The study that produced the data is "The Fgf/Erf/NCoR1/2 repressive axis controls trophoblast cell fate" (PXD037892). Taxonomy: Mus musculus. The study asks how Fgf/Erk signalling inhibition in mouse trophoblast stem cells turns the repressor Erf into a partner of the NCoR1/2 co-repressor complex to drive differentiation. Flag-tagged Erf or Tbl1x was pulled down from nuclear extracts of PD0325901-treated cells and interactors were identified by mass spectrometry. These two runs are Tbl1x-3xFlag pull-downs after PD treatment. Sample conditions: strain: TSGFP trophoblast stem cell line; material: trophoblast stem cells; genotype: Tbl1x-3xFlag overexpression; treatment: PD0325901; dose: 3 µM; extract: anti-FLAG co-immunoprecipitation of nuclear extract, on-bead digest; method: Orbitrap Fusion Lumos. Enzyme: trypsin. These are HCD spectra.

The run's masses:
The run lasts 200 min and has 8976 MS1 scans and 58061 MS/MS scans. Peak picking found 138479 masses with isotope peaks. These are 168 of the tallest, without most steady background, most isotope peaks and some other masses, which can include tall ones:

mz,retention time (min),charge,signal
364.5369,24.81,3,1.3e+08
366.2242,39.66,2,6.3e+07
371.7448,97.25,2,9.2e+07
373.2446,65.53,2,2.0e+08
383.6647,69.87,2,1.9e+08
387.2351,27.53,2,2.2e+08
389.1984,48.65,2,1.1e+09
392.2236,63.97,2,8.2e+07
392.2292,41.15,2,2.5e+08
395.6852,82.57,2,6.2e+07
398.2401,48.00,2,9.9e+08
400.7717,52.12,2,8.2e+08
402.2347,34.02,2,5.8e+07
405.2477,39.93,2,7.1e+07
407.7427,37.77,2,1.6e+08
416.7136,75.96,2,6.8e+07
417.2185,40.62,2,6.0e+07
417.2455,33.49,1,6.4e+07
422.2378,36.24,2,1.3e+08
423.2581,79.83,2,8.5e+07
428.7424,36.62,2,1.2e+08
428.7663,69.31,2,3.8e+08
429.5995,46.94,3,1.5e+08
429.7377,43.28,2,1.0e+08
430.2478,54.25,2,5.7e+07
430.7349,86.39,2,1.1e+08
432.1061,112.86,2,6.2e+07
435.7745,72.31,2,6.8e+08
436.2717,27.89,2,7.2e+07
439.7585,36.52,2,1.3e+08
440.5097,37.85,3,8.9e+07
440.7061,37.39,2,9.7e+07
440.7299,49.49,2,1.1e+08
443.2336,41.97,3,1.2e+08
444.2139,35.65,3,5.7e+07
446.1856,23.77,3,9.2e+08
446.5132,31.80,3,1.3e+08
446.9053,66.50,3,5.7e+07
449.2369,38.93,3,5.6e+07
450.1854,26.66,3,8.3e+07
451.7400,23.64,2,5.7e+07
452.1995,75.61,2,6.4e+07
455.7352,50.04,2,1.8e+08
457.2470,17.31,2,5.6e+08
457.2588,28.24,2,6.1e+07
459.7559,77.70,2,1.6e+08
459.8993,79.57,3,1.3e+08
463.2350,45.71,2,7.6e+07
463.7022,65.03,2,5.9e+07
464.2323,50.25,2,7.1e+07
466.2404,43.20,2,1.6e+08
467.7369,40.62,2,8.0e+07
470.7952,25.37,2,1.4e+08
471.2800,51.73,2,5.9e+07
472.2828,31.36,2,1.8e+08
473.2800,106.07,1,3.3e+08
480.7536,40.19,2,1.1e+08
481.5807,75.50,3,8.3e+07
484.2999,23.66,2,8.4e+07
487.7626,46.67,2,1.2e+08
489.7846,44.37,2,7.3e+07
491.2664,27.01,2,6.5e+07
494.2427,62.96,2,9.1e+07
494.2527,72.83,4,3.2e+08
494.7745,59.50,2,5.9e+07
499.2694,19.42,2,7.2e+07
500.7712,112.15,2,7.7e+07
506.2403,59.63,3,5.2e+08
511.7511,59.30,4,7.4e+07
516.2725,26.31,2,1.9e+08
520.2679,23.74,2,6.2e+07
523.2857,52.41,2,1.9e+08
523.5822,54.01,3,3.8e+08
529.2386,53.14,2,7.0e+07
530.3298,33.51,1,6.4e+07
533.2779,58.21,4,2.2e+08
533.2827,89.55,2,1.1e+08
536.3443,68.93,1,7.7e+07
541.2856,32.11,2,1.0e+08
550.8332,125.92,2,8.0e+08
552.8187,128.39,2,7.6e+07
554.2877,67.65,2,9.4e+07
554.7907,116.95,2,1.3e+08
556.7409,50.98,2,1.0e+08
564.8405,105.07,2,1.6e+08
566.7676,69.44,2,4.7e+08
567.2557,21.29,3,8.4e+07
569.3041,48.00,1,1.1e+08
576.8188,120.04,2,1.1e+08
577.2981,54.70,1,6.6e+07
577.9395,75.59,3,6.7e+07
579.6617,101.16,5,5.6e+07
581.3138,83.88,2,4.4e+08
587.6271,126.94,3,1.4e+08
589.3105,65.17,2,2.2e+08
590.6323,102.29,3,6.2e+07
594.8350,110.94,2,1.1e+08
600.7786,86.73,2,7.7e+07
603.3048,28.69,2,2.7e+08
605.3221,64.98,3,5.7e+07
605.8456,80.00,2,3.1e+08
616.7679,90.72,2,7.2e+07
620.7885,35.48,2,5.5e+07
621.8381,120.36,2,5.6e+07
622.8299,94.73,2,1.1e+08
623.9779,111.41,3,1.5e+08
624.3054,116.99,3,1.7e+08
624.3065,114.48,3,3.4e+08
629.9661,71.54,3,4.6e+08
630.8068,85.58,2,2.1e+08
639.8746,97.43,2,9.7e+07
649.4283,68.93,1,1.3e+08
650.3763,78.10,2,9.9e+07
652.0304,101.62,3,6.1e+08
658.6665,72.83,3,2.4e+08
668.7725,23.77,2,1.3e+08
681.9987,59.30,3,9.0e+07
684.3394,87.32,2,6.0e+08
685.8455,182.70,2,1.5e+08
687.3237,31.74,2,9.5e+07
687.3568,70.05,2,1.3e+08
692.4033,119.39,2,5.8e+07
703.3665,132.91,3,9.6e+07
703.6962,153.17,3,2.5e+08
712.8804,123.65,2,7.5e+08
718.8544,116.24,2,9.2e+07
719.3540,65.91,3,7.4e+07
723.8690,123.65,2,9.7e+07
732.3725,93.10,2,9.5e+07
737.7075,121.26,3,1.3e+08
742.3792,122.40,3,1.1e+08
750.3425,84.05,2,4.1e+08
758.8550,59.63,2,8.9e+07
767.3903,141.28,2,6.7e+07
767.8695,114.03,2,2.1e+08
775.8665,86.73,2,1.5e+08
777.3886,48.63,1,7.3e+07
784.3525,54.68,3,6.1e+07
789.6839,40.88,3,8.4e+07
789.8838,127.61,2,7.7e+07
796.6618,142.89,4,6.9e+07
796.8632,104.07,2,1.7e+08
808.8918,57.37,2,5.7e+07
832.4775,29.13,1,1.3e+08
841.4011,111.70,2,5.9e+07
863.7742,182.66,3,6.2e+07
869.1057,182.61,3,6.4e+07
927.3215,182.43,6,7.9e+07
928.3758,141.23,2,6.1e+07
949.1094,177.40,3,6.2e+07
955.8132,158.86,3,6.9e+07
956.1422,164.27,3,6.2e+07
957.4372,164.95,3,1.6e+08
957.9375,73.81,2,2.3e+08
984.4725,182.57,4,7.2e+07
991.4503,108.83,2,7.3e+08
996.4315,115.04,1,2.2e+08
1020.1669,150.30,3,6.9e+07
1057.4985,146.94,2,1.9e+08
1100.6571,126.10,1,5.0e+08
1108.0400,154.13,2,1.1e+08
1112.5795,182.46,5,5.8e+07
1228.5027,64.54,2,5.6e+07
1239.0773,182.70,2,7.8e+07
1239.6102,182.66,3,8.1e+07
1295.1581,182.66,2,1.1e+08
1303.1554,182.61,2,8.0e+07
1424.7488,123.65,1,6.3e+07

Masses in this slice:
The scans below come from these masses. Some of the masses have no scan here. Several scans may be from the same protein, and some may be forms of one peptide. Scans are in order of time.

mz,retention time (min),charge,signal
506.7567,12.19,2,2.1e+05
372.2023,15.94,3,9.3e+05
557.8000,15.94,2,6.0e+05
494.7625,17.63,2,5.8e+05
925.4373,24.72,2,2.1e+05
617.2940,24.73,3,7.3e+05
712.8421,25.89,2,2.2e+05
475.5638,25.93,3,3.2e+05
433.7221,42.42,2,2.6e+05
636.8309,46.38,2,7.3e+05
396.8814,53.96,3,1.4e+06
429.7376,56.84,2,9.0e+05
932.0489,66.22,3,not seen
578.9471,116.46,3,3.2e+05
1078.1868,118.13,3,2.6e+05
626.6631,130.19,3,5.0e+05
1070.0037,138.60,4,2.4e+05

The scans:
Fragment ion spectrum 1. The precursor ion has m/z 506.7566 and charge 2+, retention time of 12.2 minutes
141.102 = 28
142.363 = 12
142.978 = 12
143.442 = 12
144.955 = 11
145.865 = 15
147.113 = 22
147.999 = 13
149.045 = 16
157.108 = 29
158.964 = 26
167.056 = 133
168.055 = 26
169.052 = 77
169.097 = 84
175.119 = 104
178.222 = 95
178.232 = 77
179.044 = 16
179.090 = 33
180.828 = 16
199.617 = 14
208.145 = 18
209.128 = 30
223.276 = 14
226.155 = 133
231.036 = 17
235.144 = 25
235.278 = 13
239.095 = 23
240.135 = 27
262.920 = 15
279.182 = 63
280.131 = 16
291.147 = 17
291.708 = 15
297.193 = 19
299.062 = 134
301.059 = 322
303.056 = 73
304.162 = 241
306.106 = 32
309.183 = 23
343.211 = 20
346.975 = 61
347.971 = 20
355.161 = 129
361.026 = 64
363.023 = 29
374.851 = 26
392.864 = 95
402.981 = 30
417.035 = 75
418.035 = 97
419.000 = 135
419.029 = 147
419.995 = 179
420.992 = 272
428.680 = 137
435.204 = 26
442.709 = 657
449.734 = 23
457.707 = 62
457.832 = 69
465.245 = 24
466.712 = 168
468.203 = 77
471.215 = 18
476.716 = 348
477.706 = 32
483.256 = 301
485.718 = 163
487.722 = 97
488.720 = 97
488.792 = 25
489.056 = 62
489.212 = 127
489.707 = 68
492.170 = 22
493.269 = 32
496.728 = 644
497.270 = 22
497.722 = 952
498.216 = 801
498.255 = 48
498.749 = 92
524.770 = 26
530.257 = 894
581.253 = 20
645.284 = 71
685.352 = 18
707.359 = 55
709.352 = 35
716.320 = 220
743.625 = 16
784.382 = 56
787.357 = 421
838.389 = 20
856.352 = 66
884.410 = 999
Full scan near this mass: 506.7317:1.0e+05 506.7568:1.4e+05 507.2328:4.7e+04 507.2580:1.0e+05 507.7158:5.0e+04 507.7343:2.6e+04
What each peak is: [(175.119, "y1 +R"), (304.162, "y2 +E"), (530.257, "y4 +PE"), (645.284, "y5 +D"), (716.320, "y6 +A"), (787.357, "y7 +A"), (884.410, "y8 +P"), (442.709, "y8++"), (226.155, "b2 +KP"), (297.193, "b3 +A"), (483.256, "b5 +AD"), (709.352, "b7 +PE"), (838.389, "b8 +E"), (157.108, "y1-H2O"), (208.145, "b2-H2O"), (209.128, "b2-NH3"), (279.182, "b3-H2O"), (465.245, "b5-H2O"), (240.135, "internal PAA"), (355.161, "internal PAAD"), (581.253, "internal PAADPE")]
Match: KPAADPEER
Posterior probability: 0.99

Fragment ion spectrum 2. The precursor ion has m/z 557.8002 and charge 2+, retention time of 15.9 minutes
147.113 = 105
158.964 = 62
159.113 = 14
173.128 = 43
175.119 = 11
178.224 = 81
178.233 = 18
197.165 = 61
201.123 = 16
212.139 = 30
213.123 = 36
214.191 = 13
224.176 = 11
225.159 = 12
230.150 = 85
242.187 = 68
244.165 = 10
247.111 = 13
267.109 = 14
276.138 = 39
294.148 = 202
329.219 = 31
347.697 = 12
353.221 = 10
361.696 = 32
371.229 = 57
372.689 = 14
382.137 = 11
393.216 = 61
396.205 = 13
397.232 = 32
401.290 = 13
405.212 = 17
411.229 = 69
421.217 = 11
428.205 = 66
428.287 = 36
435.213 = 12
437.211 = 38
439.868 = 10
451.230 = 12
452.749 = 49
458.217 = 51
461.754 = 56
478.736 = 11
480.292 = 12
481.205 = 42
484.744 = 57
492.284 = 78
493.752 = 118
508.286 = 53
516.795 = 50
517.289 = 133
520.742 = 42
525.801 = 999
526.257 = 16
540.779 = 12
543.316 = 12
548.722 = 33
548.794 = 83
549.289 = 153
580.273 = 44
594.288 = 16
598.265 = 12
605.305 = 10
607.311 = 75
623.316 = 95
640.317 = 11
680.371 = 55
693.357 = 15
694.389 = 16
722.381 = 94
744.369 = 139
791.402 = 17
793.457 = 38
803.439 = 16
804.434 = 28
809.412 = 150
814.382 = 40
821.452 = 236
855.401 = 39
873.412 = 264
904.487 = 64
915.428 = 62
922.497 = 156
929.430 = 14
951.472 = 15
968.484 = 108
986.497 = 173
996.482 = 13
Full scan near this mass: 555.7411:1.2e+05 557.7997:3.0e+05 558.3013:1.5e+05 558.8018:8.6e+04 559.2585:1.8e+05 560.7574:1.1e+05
What each peak is: [(147.113, "y1 +K"), (294.148, "y2 +M[Oxidation]"), (393.216, "y3 +V"), (492.284, "y4 +V"), (607.311, "y5 +D"), (744.369, "y6 +H"), (372.689, "y6++"), (873.412, "y7 +E"), (437.211, "y7++"), (986.497, "y8 +I"), (493.752, "y8++"), (242.187, "b2 +KI"), (371.229, "b3 +E"), (508.286, "b4 +H"), (623.316, "b5 +D"), (722.381, "b6 +V"), (361.696, "b6++"), (821.452, "b7 +V"), (411.229, "b7++"), (968.484, "b8 +M[Oxidation]"), (484.744, "b8++"), (230.150, "y2-CH4SO"), (276.138, "y2-H2O"), (329.219, "y3-CH4SO"), (428.287, "y4-CH4SO"), (543.316, "y5-CH4SO"), (680.371, "y6-CH4SO"), (809.412, "y7-CH4SO"), (855.401, "y7-H2O"), (405.212, "y7-CH4SO++"), (428.205, "y7-H2O++"), (922.497, "y8-CH4SO"), (461.754, "y8-CH4SO++"), (224.176, "b2-H2O"), (225.159, "b2-NH3"), (353.221, "b3-H2O"), (605.305, "b5-H2O"), (803.439, "b7-H2O"), (904.487, "b8-CH4SO"), (214.191, "a2"), (480.292, "a4"), (694.389, "a6"), (793.457, "a7"), (525.801, "precursor-CH4SO++"), (548.794, "precursor-H2O++"), (549.289, "precursor-NH3++"), (247.111, "internal VM[Oxidation]"), (267.109, "internal EH"), (382.137, "internal EHD"), (451.230, "internal HDVV"), (481.205, "internal EHDV")]
Match: KIEHDVVM[Oxidation]K
Posterior probability: 0.99

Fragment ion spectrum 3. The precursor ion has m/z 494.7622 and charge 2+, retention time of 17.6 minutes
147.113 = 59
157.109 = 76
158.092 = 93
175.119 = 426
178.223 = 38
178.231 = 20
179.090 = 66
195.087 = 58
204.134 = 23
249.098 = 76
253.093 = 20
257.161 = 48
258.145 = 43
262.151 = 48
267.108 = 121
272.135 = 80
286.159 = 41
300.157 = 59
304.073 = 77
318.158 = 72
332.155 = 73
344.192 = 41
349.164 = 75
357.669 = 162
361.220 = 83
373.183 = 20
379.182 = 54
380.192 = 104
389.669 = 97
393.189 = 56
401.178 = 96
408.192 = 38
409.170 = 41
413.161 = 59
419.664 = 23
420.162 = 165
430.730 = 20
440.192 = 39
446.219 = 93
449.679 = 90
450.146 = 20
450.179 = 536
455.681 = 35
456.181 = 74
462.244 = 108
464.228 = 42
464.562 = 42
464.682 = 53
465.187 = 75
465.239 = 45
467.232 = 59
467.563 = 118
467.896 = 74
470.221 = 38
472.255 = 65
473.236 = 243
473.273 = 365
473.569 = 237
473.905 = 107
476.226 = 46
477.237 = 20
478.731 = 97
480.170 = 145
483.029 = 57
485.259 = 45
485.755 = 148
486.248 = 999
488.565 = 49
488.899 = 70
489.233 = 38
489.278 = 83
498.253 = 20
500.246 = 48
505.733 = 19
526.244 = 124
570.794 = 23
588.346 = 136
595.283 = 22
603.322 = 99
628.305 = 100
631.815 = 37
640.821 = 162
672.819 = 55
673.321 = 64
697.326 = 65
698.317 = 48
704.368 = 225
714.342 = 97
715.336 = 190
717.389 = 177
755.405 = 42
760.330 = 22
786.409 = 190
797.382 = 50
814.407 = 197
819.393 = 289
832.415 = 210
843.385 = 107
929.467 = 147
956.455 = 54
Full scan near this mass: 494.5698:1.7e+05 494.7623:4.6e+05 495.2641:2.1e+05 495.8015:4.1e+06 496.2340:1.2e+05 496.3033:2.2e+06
What each peak is: [(175.119, "y1 +R"), (361.220, "y3 +SV"), (489.278, "y4 +Q"), (588.346, "y5 +V"), (717.389, "y6 +E"), (832.415, "y7 +D"), (272.135, "b2 +RD"), (401.178, "b3 +E"), (500.246, "b4 +V"), (628.305, "b5 +Q"), (715.336, "b6 +S"), (814.407, "b7 +V"), (157.109, "y1-H2O"), (158.092, "y1-NH3"), (257.161, "y2-NH3"), (344.192, "y3-NH3"), (472.255, "y4-NH3"), (697.326, "b6-H2O"), (698.317, "b6-NH3"), (349.164, "b6-H2O++"), (797.382, "b7-NH3"), (373.183, "a3"), (786.409, "a7"), (485.755, "precursor-H2O++"), (486.248, "precursor-NH3++")]
Match: RDEVQSVR
Posterior probability: 0.99

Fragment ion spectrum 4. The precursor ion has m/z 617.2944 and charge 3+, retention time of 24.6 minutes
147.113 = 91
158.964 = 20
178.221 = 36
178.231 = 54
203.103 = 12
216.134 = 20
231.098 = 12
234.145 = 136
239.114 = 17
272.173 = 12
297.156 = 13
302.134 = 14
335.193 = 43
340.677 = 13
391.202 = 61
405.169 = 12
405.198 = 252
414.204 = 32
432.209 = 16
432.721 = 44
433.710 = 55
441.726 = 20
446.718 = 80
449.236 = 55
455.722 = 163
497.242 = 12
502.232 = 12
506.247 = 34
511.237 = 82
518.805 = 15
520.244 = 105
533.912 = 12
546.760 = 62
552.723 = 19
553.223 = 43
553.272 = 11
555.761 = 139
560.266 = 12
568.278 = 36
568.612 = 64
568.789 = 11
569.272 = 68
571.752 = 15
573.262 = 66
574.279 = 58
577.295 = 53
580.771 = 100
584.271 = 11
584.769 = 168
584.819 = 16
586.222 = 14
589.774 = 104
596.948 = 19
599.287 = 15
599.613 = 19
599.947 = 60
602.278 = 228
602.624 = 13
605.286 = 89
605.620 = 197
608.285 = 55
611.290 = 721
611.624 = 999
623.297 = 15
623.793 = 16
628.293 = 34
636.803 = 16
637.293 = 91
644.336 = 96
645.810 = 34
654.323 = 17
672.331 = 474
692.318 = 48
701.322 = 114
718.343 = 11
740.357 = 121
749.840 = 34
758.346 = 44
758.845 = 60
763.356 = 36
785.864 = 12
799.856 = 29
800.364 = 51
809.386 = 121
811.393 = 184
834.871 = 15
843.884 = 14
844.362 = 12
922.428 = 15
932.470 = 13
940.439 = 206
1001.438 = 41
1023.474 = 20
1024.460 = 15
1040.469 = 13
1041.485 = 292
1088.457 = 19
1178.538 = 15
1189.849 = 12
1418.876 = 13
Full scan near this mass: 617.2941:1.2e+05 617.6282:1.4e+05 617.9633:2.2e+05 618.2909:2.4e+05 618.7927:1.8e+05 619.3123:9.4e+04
What each peak is: [(147.113, "y1 +K"), (234.145, "y2 +S"), (335.193, "y3 +T"), (449.236, "y4 +N"), (577.295, "y5 +Q"), (740.357, "y6 +Y"), (811.393, "y7 +A"), (940.439, "y8 +E"), (1041.485, "y9 +T"), (1178.538, "y10 +H"), (589.774, "y10++"), (718.343, "y13++ +SAV"), (574.279, "y15+++ +RE"), (573.262, "b5"), (672.331, "b6 +V"), (809.386, "b7 +H"), (405.198, "b7++"), (455.722, "b8++ +T"), (520.244, "b9++ +E"), (555.761, "b10++ +A"), (637.293, "b11++ +Y"), (701.322, "b12++ +Q"), (758.346, "b13++ +N"), (216.134, "y2-H2O"), (432.209, "y4-NH3"), (560.266, "y5-NH3"), (922.428, "y8-H2O"), (1023.474, "y9-H2O"), (1024.460, "y9-NH3"), (580.771, "y10-H2O++"), (654.323, "b6-H2O"), (446.718, "b8-H2O++"), (511.237, "b9-H2O++"), (546.760, "b10-H2O++"), (628.293, "b11-H2O++"), (692.318, "b12-H2O++"), (799.856, "b14-H2O++"), (644.336, "a6"), (611.290, "precursor-H2O+++"), (611.624, "precursor-NH3+++"), (203.103, "internal TE-CO"), (231.098, "internal TE"), (239.114, "internal HT"), (302.134, "internal TEA"), (758.845, "b13++ iso1"), (800.364, "b14-H2O++ iso1")]
Match: ERESAVHTEAYQNTSK
Posterior probability: 0.98

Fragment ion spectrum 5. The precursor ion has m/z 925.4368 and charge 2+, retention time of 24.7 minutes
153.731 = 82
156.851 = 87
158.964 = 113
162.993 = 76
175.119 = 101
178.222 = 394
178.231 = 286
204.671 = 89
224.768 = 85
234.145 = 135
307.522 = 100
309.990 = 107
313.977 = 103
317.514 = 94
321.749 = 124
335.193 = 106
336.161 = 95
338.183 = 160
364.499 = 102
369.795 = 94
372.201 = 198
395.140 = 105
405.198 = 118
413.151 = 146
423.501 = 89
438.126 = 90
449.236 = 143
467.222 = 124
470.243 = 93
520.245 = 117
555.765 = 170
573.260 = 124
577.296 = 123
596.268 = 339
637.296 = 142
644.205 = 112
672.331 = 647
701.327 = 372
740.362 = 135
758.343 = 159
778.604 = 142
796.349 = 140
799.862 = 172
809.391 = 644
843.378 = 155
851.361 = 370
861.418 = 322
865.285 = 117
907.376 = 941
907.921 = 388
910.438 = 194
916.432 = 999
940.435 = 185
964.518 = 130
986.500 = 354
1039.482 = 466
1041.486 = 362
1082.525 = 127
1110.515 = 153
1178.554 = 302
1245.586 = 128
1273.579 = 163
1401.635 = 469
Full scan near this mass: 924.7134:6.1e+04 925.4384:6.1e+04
Same neutral mass as scan 4, in a different charge state and at about the same time. The peaks in common include scan 4's y2, y3, y4, y5, y6, y8, y9 and y10.
What each peak is: [(234.145, "y2 +SK"), (335.193, "y3 +T"), (449.236, "y4 +N"), (577.296, "y5 +Q"), (740.362, "y6 +Y"), (940.435, "y8 +EA"), (1041.486, "y9 +T"), (1178.554, "y10 +H"), (573.260, "b5"), (672.331, "b6 +V"), (809.391, "b7 +H"), (910.438, "b8 +T"), (1039.482, "b9 +E"), (520.245, "b9++"), (1110.515, "b10 +A"), (555.765, "b10++"), (1273.579, "b11 +Y"), (637.296, "b11++"), (1401.635, "b12 +Q"), (701.327, "b12++"), (758.343, "b13++ +N"), (799.862, "b14-H2O++"), (843.378, "b15-H2O++"), (1082.525, "a10"), (1245.586, "a11"), (916.432, "precursor-H2O++"), (338.183, "internal VHT"), (467.222, "internal VHTE")]
Match: ERESAVHTEAYQNTSK
Posterior probability: 0.98

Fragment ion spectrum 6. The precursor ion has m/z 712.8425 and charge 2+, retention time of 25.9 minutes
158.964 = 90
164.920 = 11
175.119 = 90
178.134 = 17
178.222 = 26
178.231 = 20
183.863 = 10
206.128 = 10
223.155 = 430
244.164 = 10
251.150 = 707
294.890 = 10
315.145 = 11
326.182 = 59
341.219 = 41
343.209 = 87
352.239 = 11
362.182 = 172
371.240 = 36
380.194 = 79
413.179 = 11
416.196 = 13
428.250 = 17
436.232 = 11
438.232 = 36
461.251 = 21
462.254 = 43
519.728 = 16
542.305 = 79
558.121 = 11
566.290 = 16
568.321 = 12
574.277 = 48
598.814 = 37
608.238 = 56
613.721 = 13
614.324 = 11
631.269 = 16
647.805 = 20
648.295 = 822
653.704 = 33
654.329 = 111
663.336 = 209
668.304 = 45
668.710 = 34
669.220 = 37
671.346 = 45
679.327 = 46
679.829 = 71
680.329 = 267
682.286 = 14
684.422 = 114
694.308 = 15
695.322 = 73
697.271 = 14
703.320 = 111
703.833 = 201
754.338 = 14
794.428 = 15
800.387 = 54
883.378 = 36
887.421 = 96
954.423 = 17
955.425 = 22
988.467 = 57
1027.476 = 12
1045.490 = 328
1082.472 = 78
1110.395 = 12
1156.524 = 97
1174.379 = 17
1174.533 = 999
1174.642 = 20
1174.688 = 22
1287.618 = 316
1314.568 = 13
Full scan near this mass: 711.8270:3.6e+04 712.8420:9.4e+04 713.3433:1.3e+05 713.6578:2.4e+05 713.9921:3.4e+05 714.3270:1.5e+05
What each peak is: [(175.119, "y1 +R"), (343.209, "y3 +PA"), (542.305, "y5 +AQ"), (671.346, "y6 +E"), (800.387, "y7 +E"), (887.421, "y8 +S"), (988.467, "y9 +T"), (1045.490, "y10 +G"), (1174.533, "y11 +E"), (1287.618, "y12 +L"), (251.150, "b2 +HL"), (380.194, "b3 +E"), (754.338, "b7"), (883.378, "b8 +E"), (954.423, "b9 +A"), (1082.472, "b10 +Q"), (326.182, "y3-NH3"), (1027.476, "y10-H2O"), (1156.524, "y11-H2O"), (362.182, "b3-H2O"), (223.155, "a2"), (703.833, "precursor-H2O++")]
Match: HLEGTSEEAQPAR
Posterior probability: 0.99

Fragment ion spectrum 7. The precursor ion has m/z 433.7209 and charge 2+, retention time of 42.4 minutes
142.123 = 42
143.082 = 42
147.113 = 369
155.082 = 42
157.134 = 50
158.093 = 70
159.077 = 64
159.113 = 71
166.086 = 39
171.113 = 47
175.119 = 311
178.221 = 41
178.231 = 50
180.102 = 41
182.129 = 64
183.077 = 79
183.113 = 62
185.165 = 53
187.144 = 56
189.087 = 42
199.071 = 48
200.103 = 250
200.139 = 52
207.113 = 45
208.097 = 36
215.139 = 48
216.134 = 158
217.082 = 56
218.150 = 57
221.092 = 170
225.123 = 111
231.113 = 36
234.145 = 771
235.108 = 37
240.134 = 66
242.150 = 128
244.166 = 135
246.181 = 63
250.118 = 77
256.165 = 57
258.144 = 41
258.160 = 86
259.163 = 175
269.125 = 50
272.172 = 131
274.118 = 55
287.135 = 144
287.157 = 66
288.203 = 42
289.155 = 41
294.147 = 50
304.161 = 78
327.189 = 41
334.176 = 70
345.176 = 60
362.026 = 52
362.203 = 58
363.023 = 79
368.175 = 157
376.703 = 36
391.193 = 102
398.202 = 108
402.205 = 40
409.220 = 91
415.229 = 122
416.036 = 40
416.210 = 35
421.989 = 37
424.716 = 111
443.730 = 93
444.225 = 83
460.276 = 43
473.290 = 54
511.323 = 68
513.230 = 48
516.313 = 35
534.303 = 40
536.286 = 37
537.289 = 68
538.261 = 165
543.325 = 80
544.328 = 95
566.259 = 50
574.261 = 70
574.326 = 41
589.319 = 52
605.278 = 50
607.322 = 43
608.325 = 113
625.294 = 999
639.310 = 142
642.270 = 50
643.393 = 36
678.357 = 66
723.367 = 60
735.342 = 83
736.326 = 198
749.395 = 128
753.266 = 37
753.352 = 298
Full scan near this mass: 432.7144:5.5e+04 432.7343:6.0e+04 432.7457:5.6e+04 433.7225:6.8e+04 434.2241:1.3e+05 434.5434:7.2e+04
What each peak is: [(175.119, "y1 +R"), (304.161, "y2 +E"), (391.193, "y3 +S"), (538.261, "y4 +F"), (625.294, "y5 +S"), (753.352, "y6 +Q"), (242.150, "b2 +IQ"), (158.093, "y1-NH3"), (287.135, "y2-NH3"), (735.342, "y6-H2O"), (736.326, "y6-NH3"), (368.175, "y6-H2O++"), (225.123, "b2-NH3"), (424.716, "precursor-H2O++")]
Match: IQSFSER
Posterior probability: 0.99

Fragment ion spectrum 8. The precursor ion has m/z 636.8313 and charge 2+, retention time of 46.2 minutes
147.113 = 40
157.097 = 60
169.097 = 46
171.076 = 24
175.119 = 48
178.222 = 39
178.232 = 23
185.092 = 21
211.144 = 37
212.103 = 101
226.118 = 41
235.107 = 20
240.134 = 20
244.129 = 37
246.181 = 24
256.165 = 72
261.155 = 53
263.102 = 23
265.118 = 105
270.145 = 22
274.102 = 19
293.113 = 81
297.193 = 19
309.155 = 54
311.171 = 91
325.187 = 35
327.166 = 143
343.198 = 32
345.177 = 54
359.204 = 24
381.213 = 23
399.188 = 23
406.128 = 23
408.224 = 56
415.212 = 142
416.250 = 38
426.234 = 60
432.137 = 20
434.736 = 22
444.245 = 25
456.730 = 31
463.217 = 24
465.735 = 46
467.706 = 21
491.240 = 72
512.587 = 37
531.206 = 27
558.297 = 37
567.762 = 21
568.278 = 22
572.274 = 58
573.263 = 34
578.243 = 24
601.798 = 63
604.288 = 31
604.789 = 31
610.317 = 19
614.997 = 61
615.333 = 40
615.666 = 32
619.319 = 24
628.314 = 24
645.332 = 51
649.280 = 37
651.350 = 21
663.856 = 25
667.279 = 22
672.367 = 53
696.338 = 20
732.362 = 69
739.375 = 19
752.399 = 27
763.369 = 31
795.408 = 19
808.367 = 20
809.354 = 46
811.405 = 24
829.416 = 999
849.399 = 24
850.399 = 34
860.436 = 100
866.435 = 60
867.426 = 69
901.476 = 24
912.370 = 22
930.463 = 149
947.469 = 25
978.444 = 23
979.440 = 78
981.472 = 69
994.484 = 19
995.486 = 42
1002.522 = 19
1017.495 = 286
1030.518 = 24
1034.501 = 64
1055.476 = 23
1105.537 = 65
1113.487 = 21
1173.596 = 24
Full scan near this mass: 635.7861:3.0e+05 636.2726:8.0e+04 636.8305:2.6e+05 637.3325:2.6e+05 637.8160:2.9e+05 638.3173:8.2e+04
What each peak is: [(175.119, "y1 +R"), (359.204, "y3 +SP"), (558.297, "y6 +GAA"), (645.332, "y7 +S"), (732.362, "y8 +S"), (829.416, "y9 +P"), (415.212, "y9++"), (930.463, "y10 +T"), (465.735, "y10++"), (1017.495, "y11 +S"), (1173.596, "y13 +GV"), (157.097, "b2 +VG"), (256.165, "b3 +V"), (343.198, "b4 +S"), (444.245, "b5 +T"), (811.405, "y9-H2O"), (456.730, "y10-H2O++"), (325.187, "b4-H2O"), (426.234, "b5-H2O"), (610.317, "b7-H2O"), (416.250, "a5"), (628.314, "precursor-NH3++"), (185.092, "internal PS"), (226.118, "internal GVS-H2O"), (244.129, "internal GVS"), (327.166, "internal AASP"), (345.177, "internal GVST")]
Match: VGVSTPSSGAASPR
Posterior probability: 0.99

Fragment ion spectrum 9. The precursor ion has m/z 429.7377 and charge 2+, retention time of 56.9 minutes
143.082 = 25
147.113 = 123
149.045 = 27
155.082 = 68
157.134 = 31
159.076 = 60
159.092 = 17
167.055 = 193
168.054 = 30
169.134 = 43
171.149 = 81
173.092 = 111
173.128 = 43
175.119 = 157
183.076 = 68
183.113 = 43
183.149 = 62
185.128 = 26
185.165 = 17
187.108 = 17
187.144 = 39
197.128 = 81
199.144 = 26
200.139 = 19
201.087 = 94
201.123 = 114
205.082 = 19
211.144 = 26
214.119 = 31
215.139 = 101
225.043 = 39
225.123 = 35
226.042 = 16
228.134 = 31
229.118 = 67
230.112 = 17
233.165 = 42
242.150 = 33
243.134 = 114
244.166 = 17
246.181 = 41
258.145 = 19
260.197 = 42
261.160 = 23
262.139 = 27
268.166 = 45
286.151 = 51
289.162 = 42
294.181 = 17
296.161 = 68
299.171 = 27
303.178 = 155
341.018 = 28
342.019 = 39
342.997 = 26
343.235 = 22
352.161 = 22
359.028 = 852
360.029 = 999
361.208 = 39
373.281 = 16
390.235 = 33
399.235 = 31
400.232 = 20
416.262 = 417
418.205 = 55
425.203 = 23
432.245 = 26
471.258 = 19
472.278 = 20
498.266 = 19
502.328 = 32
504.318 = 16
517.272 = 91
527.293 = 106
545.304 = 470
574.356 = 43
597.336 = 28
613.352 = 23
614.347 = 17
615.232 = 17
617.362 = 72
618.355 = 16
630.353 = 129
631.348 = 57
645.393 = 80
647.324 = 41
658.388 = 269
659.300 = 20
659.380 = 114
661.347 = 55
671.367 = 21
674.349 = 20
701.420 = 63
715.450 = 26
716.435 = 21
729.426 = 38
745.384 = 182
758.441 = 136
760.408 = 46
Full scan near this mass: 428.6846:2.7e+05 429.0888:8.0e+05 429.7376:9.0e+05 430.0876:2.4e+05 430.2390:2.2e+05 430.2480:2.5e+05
What each peak is: [(175.119, "y1 +R"), (303.178, "y2 +Q"), (416.262, "y3 +L"), (545.304, "y4 +E"), (658.388, "y5 +L"), (729.426, "y6 +A"), (201.087, "b2 +EA"), (286.151, "y2-NH3"), (399.235, "y3-NH3"), (527.293, "y4-H2O"), (183.076, "b2-H2O"), (296.161, "b3-H2O"), (425.203, "b4-H2O"), (173.092, "a2")]
Match: EALELQR
Posterior probability: 0.99

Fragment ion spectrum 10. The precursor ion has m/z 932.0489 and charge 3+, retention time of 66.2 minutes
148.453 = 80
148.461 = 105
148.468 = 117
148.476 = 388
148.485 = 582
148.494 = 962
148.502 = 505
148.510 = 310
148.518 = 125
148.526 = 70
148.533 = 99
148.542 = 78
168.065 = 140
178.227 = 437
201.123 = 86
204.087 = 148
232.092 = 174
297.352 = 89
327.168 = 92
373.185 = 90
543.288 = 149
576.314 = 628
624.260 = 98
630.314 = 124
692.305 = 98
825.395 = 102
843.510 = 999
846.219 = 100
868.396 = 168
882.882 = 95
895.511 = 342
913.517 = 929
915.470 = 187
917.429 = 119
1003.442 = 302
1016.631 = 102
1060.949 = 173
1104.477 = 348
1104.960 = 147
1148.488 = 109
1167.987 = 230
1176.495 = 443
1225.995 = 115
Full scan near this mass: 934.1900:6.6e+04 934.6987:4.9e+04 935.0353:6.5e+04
What each peak is: none made
Match: no confident match

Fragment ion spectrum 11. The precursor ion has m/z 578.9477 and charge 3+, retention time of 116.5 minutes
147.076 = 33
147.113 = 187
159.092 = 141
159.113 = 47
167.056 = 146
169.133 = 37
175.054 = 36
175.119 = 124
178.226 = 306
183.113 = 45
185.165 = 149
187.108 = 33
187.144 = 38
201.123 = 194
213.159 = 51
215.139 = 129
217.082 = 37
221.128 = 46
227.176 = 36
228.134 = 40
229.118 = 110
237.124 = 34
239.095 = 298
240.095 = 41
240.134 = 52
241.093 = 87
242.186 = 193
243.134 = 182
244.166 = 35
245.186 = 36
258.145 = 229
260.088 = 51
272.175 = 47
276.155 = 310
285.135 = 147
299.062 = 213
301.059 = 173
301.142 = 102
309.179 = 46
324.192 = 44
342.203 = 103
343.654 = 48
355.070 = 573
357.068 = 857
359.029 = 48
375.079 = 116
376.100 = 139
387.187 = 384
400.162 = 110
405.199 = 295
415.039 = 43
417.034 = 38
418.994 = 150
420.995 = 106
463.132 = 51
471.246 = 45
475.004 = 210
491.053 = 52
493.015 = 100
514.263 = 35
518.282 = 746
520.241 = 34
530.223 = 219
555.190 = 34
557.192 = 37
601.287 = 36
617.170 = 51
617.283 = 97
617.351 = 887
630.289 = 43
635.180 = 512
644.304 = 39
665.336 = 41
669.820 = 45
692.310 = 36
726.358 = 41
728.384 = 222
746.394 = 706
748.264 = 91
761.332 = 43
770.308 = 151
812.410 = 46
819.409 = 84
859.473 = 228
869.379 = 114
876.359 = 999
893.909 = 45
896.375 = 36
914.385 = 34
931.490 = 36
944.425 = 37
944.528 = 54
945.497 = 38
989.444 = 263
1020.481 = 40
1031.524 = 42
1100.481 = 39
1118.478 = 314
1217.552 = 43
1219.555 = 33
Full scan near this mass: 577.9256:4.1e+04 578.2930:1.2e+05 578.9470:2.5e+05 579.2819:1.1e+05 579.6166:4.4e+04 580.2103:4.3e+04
What each peak is: [(147.113, "y1 +K"), (276.155, "y2 +E"), (405.199, "y3 +E"), (518.282, "y4 +I"), (617.351, "y5 +V"), (309.179, "y5++"), (746.394, "y6 +E"), (859.473, "y7 +L"), (1031.524, "y9 +GD"), (242.186, "b2 +KL"), (617.283, "b5 +PC[Methylthio]E"), (761.332, "b7 +SG"), (876.359, "b8 +D"), (989.444, "b9 +L"), (1118.478, "b10 +E"), (1217.552, "b11 +V"), (258.145, "y2-H2O"), (387.187, "y3-H2O"), (728.384, "y6-H2O"), (343.654, "b6-H2O++"), (1100.481, "b10-H2O"), (185.165, "internal VI-CO"), (201.123, "internal DL-CO"), (213.159, "internal VI"), (215.139, "internal LE-CO"), (217.082, "internal ES"), (229.118, "internal DL"), (243.134, "internal LE"), (260.088, "internal SGD"), (324.192, "internal LEV-H2O"), (342.203, "internal LEV"), (376.100, "internal PC[Methylthio]E"), (463.132, "internal PC[Methylthio]ES"), (471.246, "internal EVIE"), (635.180, "internal PC[Methylthio]ESGD")]
Match: KLPC[Methylthio]ESGDLEVIEEK
Posterior probability: 0.99

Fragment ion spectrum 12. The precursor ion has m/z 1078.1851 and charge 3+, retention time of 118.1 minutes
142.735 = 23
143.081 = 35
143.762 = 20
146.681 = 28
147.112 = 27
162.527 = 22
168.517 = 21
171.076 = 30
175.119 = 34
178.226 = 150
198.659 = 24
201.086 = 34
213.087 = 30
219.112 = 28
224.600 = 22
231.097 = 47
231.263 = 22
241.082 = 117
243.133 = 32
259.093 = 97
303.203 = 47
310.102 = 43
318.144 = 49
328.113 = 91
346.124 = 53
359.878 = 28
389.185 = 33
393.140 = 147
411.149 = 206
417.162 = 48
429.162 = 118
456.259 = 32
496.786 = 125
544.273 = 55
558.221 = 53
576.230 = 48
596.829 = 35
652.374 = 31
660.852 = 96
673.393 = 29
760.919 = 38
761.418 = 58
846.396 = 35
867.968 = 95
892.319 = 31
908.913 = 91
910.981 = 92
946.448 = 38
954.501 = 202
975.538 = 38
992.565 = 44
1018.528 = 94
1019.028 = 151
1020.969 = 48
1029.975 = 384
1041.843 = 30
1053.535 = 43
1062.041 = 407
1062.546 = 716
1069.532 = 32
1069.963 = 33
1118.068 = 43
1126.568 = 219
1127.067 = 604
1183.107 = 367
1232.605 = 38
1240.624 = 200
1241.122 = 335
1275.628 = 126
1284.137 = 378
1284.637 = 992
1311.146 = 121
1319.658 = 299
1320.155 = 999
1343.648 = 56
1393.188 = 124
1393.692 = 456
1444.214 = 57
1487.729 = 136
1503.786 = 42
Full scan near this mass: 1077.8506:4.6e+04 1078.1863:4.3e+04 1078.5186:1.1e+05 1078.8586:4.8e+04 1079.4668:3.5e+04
What each peak is: [(175.119, "y1 +R"), (456.259, "y4 +PSP"), (652.374, "y6 +PV"), (992.565, "y9 +PSR"), (496.786, "y9++"), (596.829, "y11++ +AE"), (660.852, "y12++ +Q"), (760.919, "y14++ +SI"), (910.981, "y17++ +SNV"), (954.501, "y18++ +S"), (1018.528, "y19++ +Q"), (1062.041, "y20++ +S"), (1126.568, "y21++ +E"), (1183.107, "y22++ +L"), (1240.624, "y23++ +D"), (1284.137, "y24++ +S"), (1319.658, "y25++ +A"), (1393.188, "y26++ +F"), (259.093, "b2 +EE"), (346.124, "b3 +S"), (975.538, "y9-NH3"), (1503.786, "y14-NH3"), (1053.535, "y20-NH3++"), (1275.628, "y24-NH3++"), (1311.146, "y25-NH3++"), (241.082, "b2-H2O"), (328.113, "b3-H2O"), (429.162, "b4-H2O"), (576.230, "b5-H2O"), (231.097, "a2"), (761.418, "y14++ iso1"), (1019.028, "y19++ iso1"), (1062.546, "y20++ iso1"), (1127.067, "y21++ iso1"), (1241.122, "y23++ iso1"), (1284.637, "y24++ iso1"), (1320.155, "y25++ iso1"), (1393.692, "y26++ iso1")]
Match: EESTFASDLESQSSNVSIQAEPSRPVPSPR with an M+1 precursor
Posterior probability: 0.99

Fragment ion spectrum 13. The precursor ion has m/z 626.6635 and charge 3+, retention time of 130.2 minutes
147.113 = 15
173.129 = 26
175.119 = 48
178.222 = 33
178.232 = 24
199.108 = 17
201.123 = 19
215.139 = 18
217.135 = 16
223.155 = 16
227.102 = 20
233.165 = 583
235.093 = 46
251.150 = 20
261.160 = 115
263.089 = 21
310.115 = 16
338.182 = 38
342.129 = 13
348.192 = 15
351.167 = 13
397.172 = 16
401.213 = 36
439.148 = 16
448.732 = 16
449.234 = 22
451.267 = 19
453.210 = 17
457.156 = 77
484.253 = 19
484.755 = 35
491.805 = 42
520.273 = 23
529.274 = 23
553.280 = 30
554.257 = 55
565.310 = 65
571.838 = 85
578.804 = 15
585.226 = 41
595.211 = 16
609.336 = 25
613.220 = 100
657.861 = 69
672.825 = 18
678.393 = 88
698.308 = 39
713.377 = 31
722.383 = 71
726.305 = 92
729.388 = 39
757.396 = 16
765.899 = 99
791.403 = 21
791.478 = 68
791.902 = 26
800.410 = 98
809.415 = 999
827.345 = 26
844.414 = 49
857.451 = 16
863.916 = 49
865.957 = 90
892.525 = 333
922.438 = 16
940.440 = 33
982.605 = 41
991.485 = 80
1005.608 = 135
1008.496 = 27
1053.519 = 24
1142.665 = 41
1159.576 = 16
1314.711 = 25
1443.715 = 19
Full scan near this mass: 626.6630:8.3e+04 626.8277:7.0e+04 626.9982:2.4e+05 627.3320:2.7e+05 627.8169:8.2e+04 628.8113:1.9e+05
What each peak is: [(175.119, "y1 +R"), (338.182, "y2 +Y"), (451.267, "y3 +I"), (565.310, "y4 +N"), (678.393, "y5 +L"), (791.478, "y6 +L"), (892.525, "y7 +T"), (1005.608, "y8 +I"), (1142.665, "y9 +H"), (571.838, "y9++"), (1314.711, "y11 +GD"), (657.861, "y11++"), (722.383, "y12++ +E"), (765.899, "y13++ +S"), (809.415, "y14++ +S"), (865.957, "y15++ +I"), (261.160, "b2 +FI"), (348.192, "b3 +S"), (713.377, "y12-H2O++"), (800.410, "y14-H2O++"), (857.451, "y15-NH3++"), (233.165, "a2"), (173.129, "internal IS-CO"), (201.123, "internal IS"), (215.139, "internal IT"), (223.155, "internal HI-CO"), (251.150, "internal HI"), (310.115, "internal GDH")]
Match: FISSEGDHITLLNIYR
Posterior probability: 0.99

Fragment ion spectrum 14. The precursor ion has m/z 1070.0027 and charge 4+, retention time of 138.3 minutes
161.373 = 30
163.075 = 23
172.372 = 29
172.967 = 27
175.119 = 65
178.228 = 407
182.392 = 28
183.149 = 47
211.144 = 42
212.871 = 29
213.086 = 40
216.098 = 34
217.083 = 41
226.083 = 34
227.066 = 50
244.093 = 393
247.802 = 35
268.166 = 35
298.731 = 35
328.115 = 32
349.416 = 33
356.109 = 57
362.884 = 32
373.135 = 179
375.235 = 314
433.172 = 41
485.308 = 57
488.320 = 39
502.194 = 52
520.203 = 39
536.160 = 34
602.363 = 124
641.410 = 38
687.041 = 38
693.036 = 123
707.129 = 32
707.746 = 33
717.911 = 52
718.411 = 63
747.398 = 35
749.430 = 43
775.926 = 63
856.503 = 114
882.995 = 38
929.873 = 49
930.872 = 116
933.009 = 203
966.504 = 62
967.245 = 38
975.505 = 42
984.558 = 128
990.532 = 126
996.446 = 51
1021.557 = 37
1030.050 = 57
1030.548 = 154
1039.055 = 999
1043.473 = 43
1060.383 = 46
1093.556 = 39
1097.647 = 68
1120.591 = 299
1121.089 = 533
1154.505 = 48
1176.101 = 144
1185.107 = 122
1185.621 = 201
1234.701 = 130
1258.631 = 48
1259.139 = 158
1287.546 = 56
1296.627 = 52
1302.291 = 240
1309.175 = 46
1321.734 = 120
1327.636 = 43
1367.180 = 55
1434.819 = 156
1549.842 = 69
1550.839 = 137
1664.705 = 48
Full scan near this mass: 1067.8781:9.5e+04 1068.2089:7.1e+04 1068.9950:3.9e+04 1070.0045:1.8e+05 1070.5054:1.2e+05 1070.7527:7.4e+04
What each peak is: [(485.308, "y4"), (641.410, "y5 +R"), (856.503, "y7 +SQ"), (984.558, "y8 +Q"), (1097.647, "y9 +L"), (1234.701, "y10 +H"), (1321.734, "y11 +S"), (1434.819, "y12 +L"), (717.911, "y12++"), (1549.842, "y13 +D"), (933.009, "y16++ +TTI"), (990.532, "y17++ +D"), (1039.055, "y18++ +P"), (693.036, "y18+++"), (1120.591, "y19++ +Y"), (747.398, "y19+++"), (1185.107, "y20++ +E"), (1258.631, "y21++ +F"), (1309.175, "y22++ +T"), (244.093, "b2 +DQ"), (373.135, "b3 +E"), (1030.050, "y18-H2O++"), (1030.548, "y18-NH3++"), (1176.101, "y20-H2O++"), (226.083, "b2-H2O"), (227.066, "b2-NH3"), (356.109, "b3-NH3"), (216.098, "a2"), (183.149, "internal PI-CO"), (211.144, "internal PI"), (213.086, "internal PD"), (217.083, "internal DT"), (268.166, "internal PIG"), (718.411, "y12++ iso1"), (1121.089, "y19++ iso1"), (1259.139, "y21++ iso1"), (1550.839, "y13 iso1")]
Match: DQEPIGEMKEEEEDTFEYPDTTIDLSHLQSQRPLQK with an M+1 precursor
Posterior probability: 0.99

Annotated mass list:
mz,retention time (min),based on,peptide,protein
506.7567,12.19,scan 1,KPAADPEER,Zc3h8
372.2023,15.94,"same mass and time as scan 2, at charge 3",KIEHDVVM[Oxidation]K,D8Ertd738e
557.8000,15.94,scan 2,KIEHDVVM[Oxidation]K,D8Ertd738e
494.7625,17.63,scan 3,RDEVQSVR,Dhx33
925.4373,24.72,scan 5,ERESAVHTEAYQNTSK,Nemf
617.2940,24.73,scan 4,ERESAVHTEAYQNTSK,Nemf
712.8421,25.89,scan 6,HLEGTSEEAQPAR,Topors
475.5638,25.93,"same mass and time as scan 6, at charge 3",HLEGTSEEAQPAR,Topors
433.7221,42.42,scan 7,IQSFSER,Topors
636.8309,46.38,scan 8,VGVSTPSSGAASPR,Slain2
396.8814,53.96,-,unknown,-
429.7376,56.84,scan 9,EALELQR,Dhx33
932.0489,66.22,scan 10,unknown,-
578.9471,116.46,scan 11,KLPC[Methylthio]ESGDLEVIEEK,Nemf
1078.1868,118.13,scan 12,EESTFASDLESQSSNVSIQAEPSRPVPSPR with an M+1 precursor,Topors
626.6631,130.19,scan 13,FISSEGDHITLLNIYR,Dhx33
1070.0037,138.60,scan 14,DQEPIGEMKEEEEDTFEYPDTTIDLSHLQSQRPLQK with an M+1 precursor,Nemf

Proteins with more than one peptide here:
- Scans 3, 9 and 13: 3 peptides of ATP-dependent RNA helicase DHX33 (Dhx33, Q80VY9). These scans cover residues 56-62, 533-540 and 543-558 of its 698 residues.
- Scans 4, 5, 11 and 14: 3 peptides of Ribosome quality control complex subunit NEMF (Nemf, Q8CCP0). These scans cover residues 749-784, 817-831 and 834-849 of its 1064 residues.
- Scans 6, 7 and 12: 3 peptides of E3 ubiquitin-protein ligase Topors (Topors, Q80Z37). These scans cover residues 741-747, 801-813 and 989-1018 of its 1033 residues.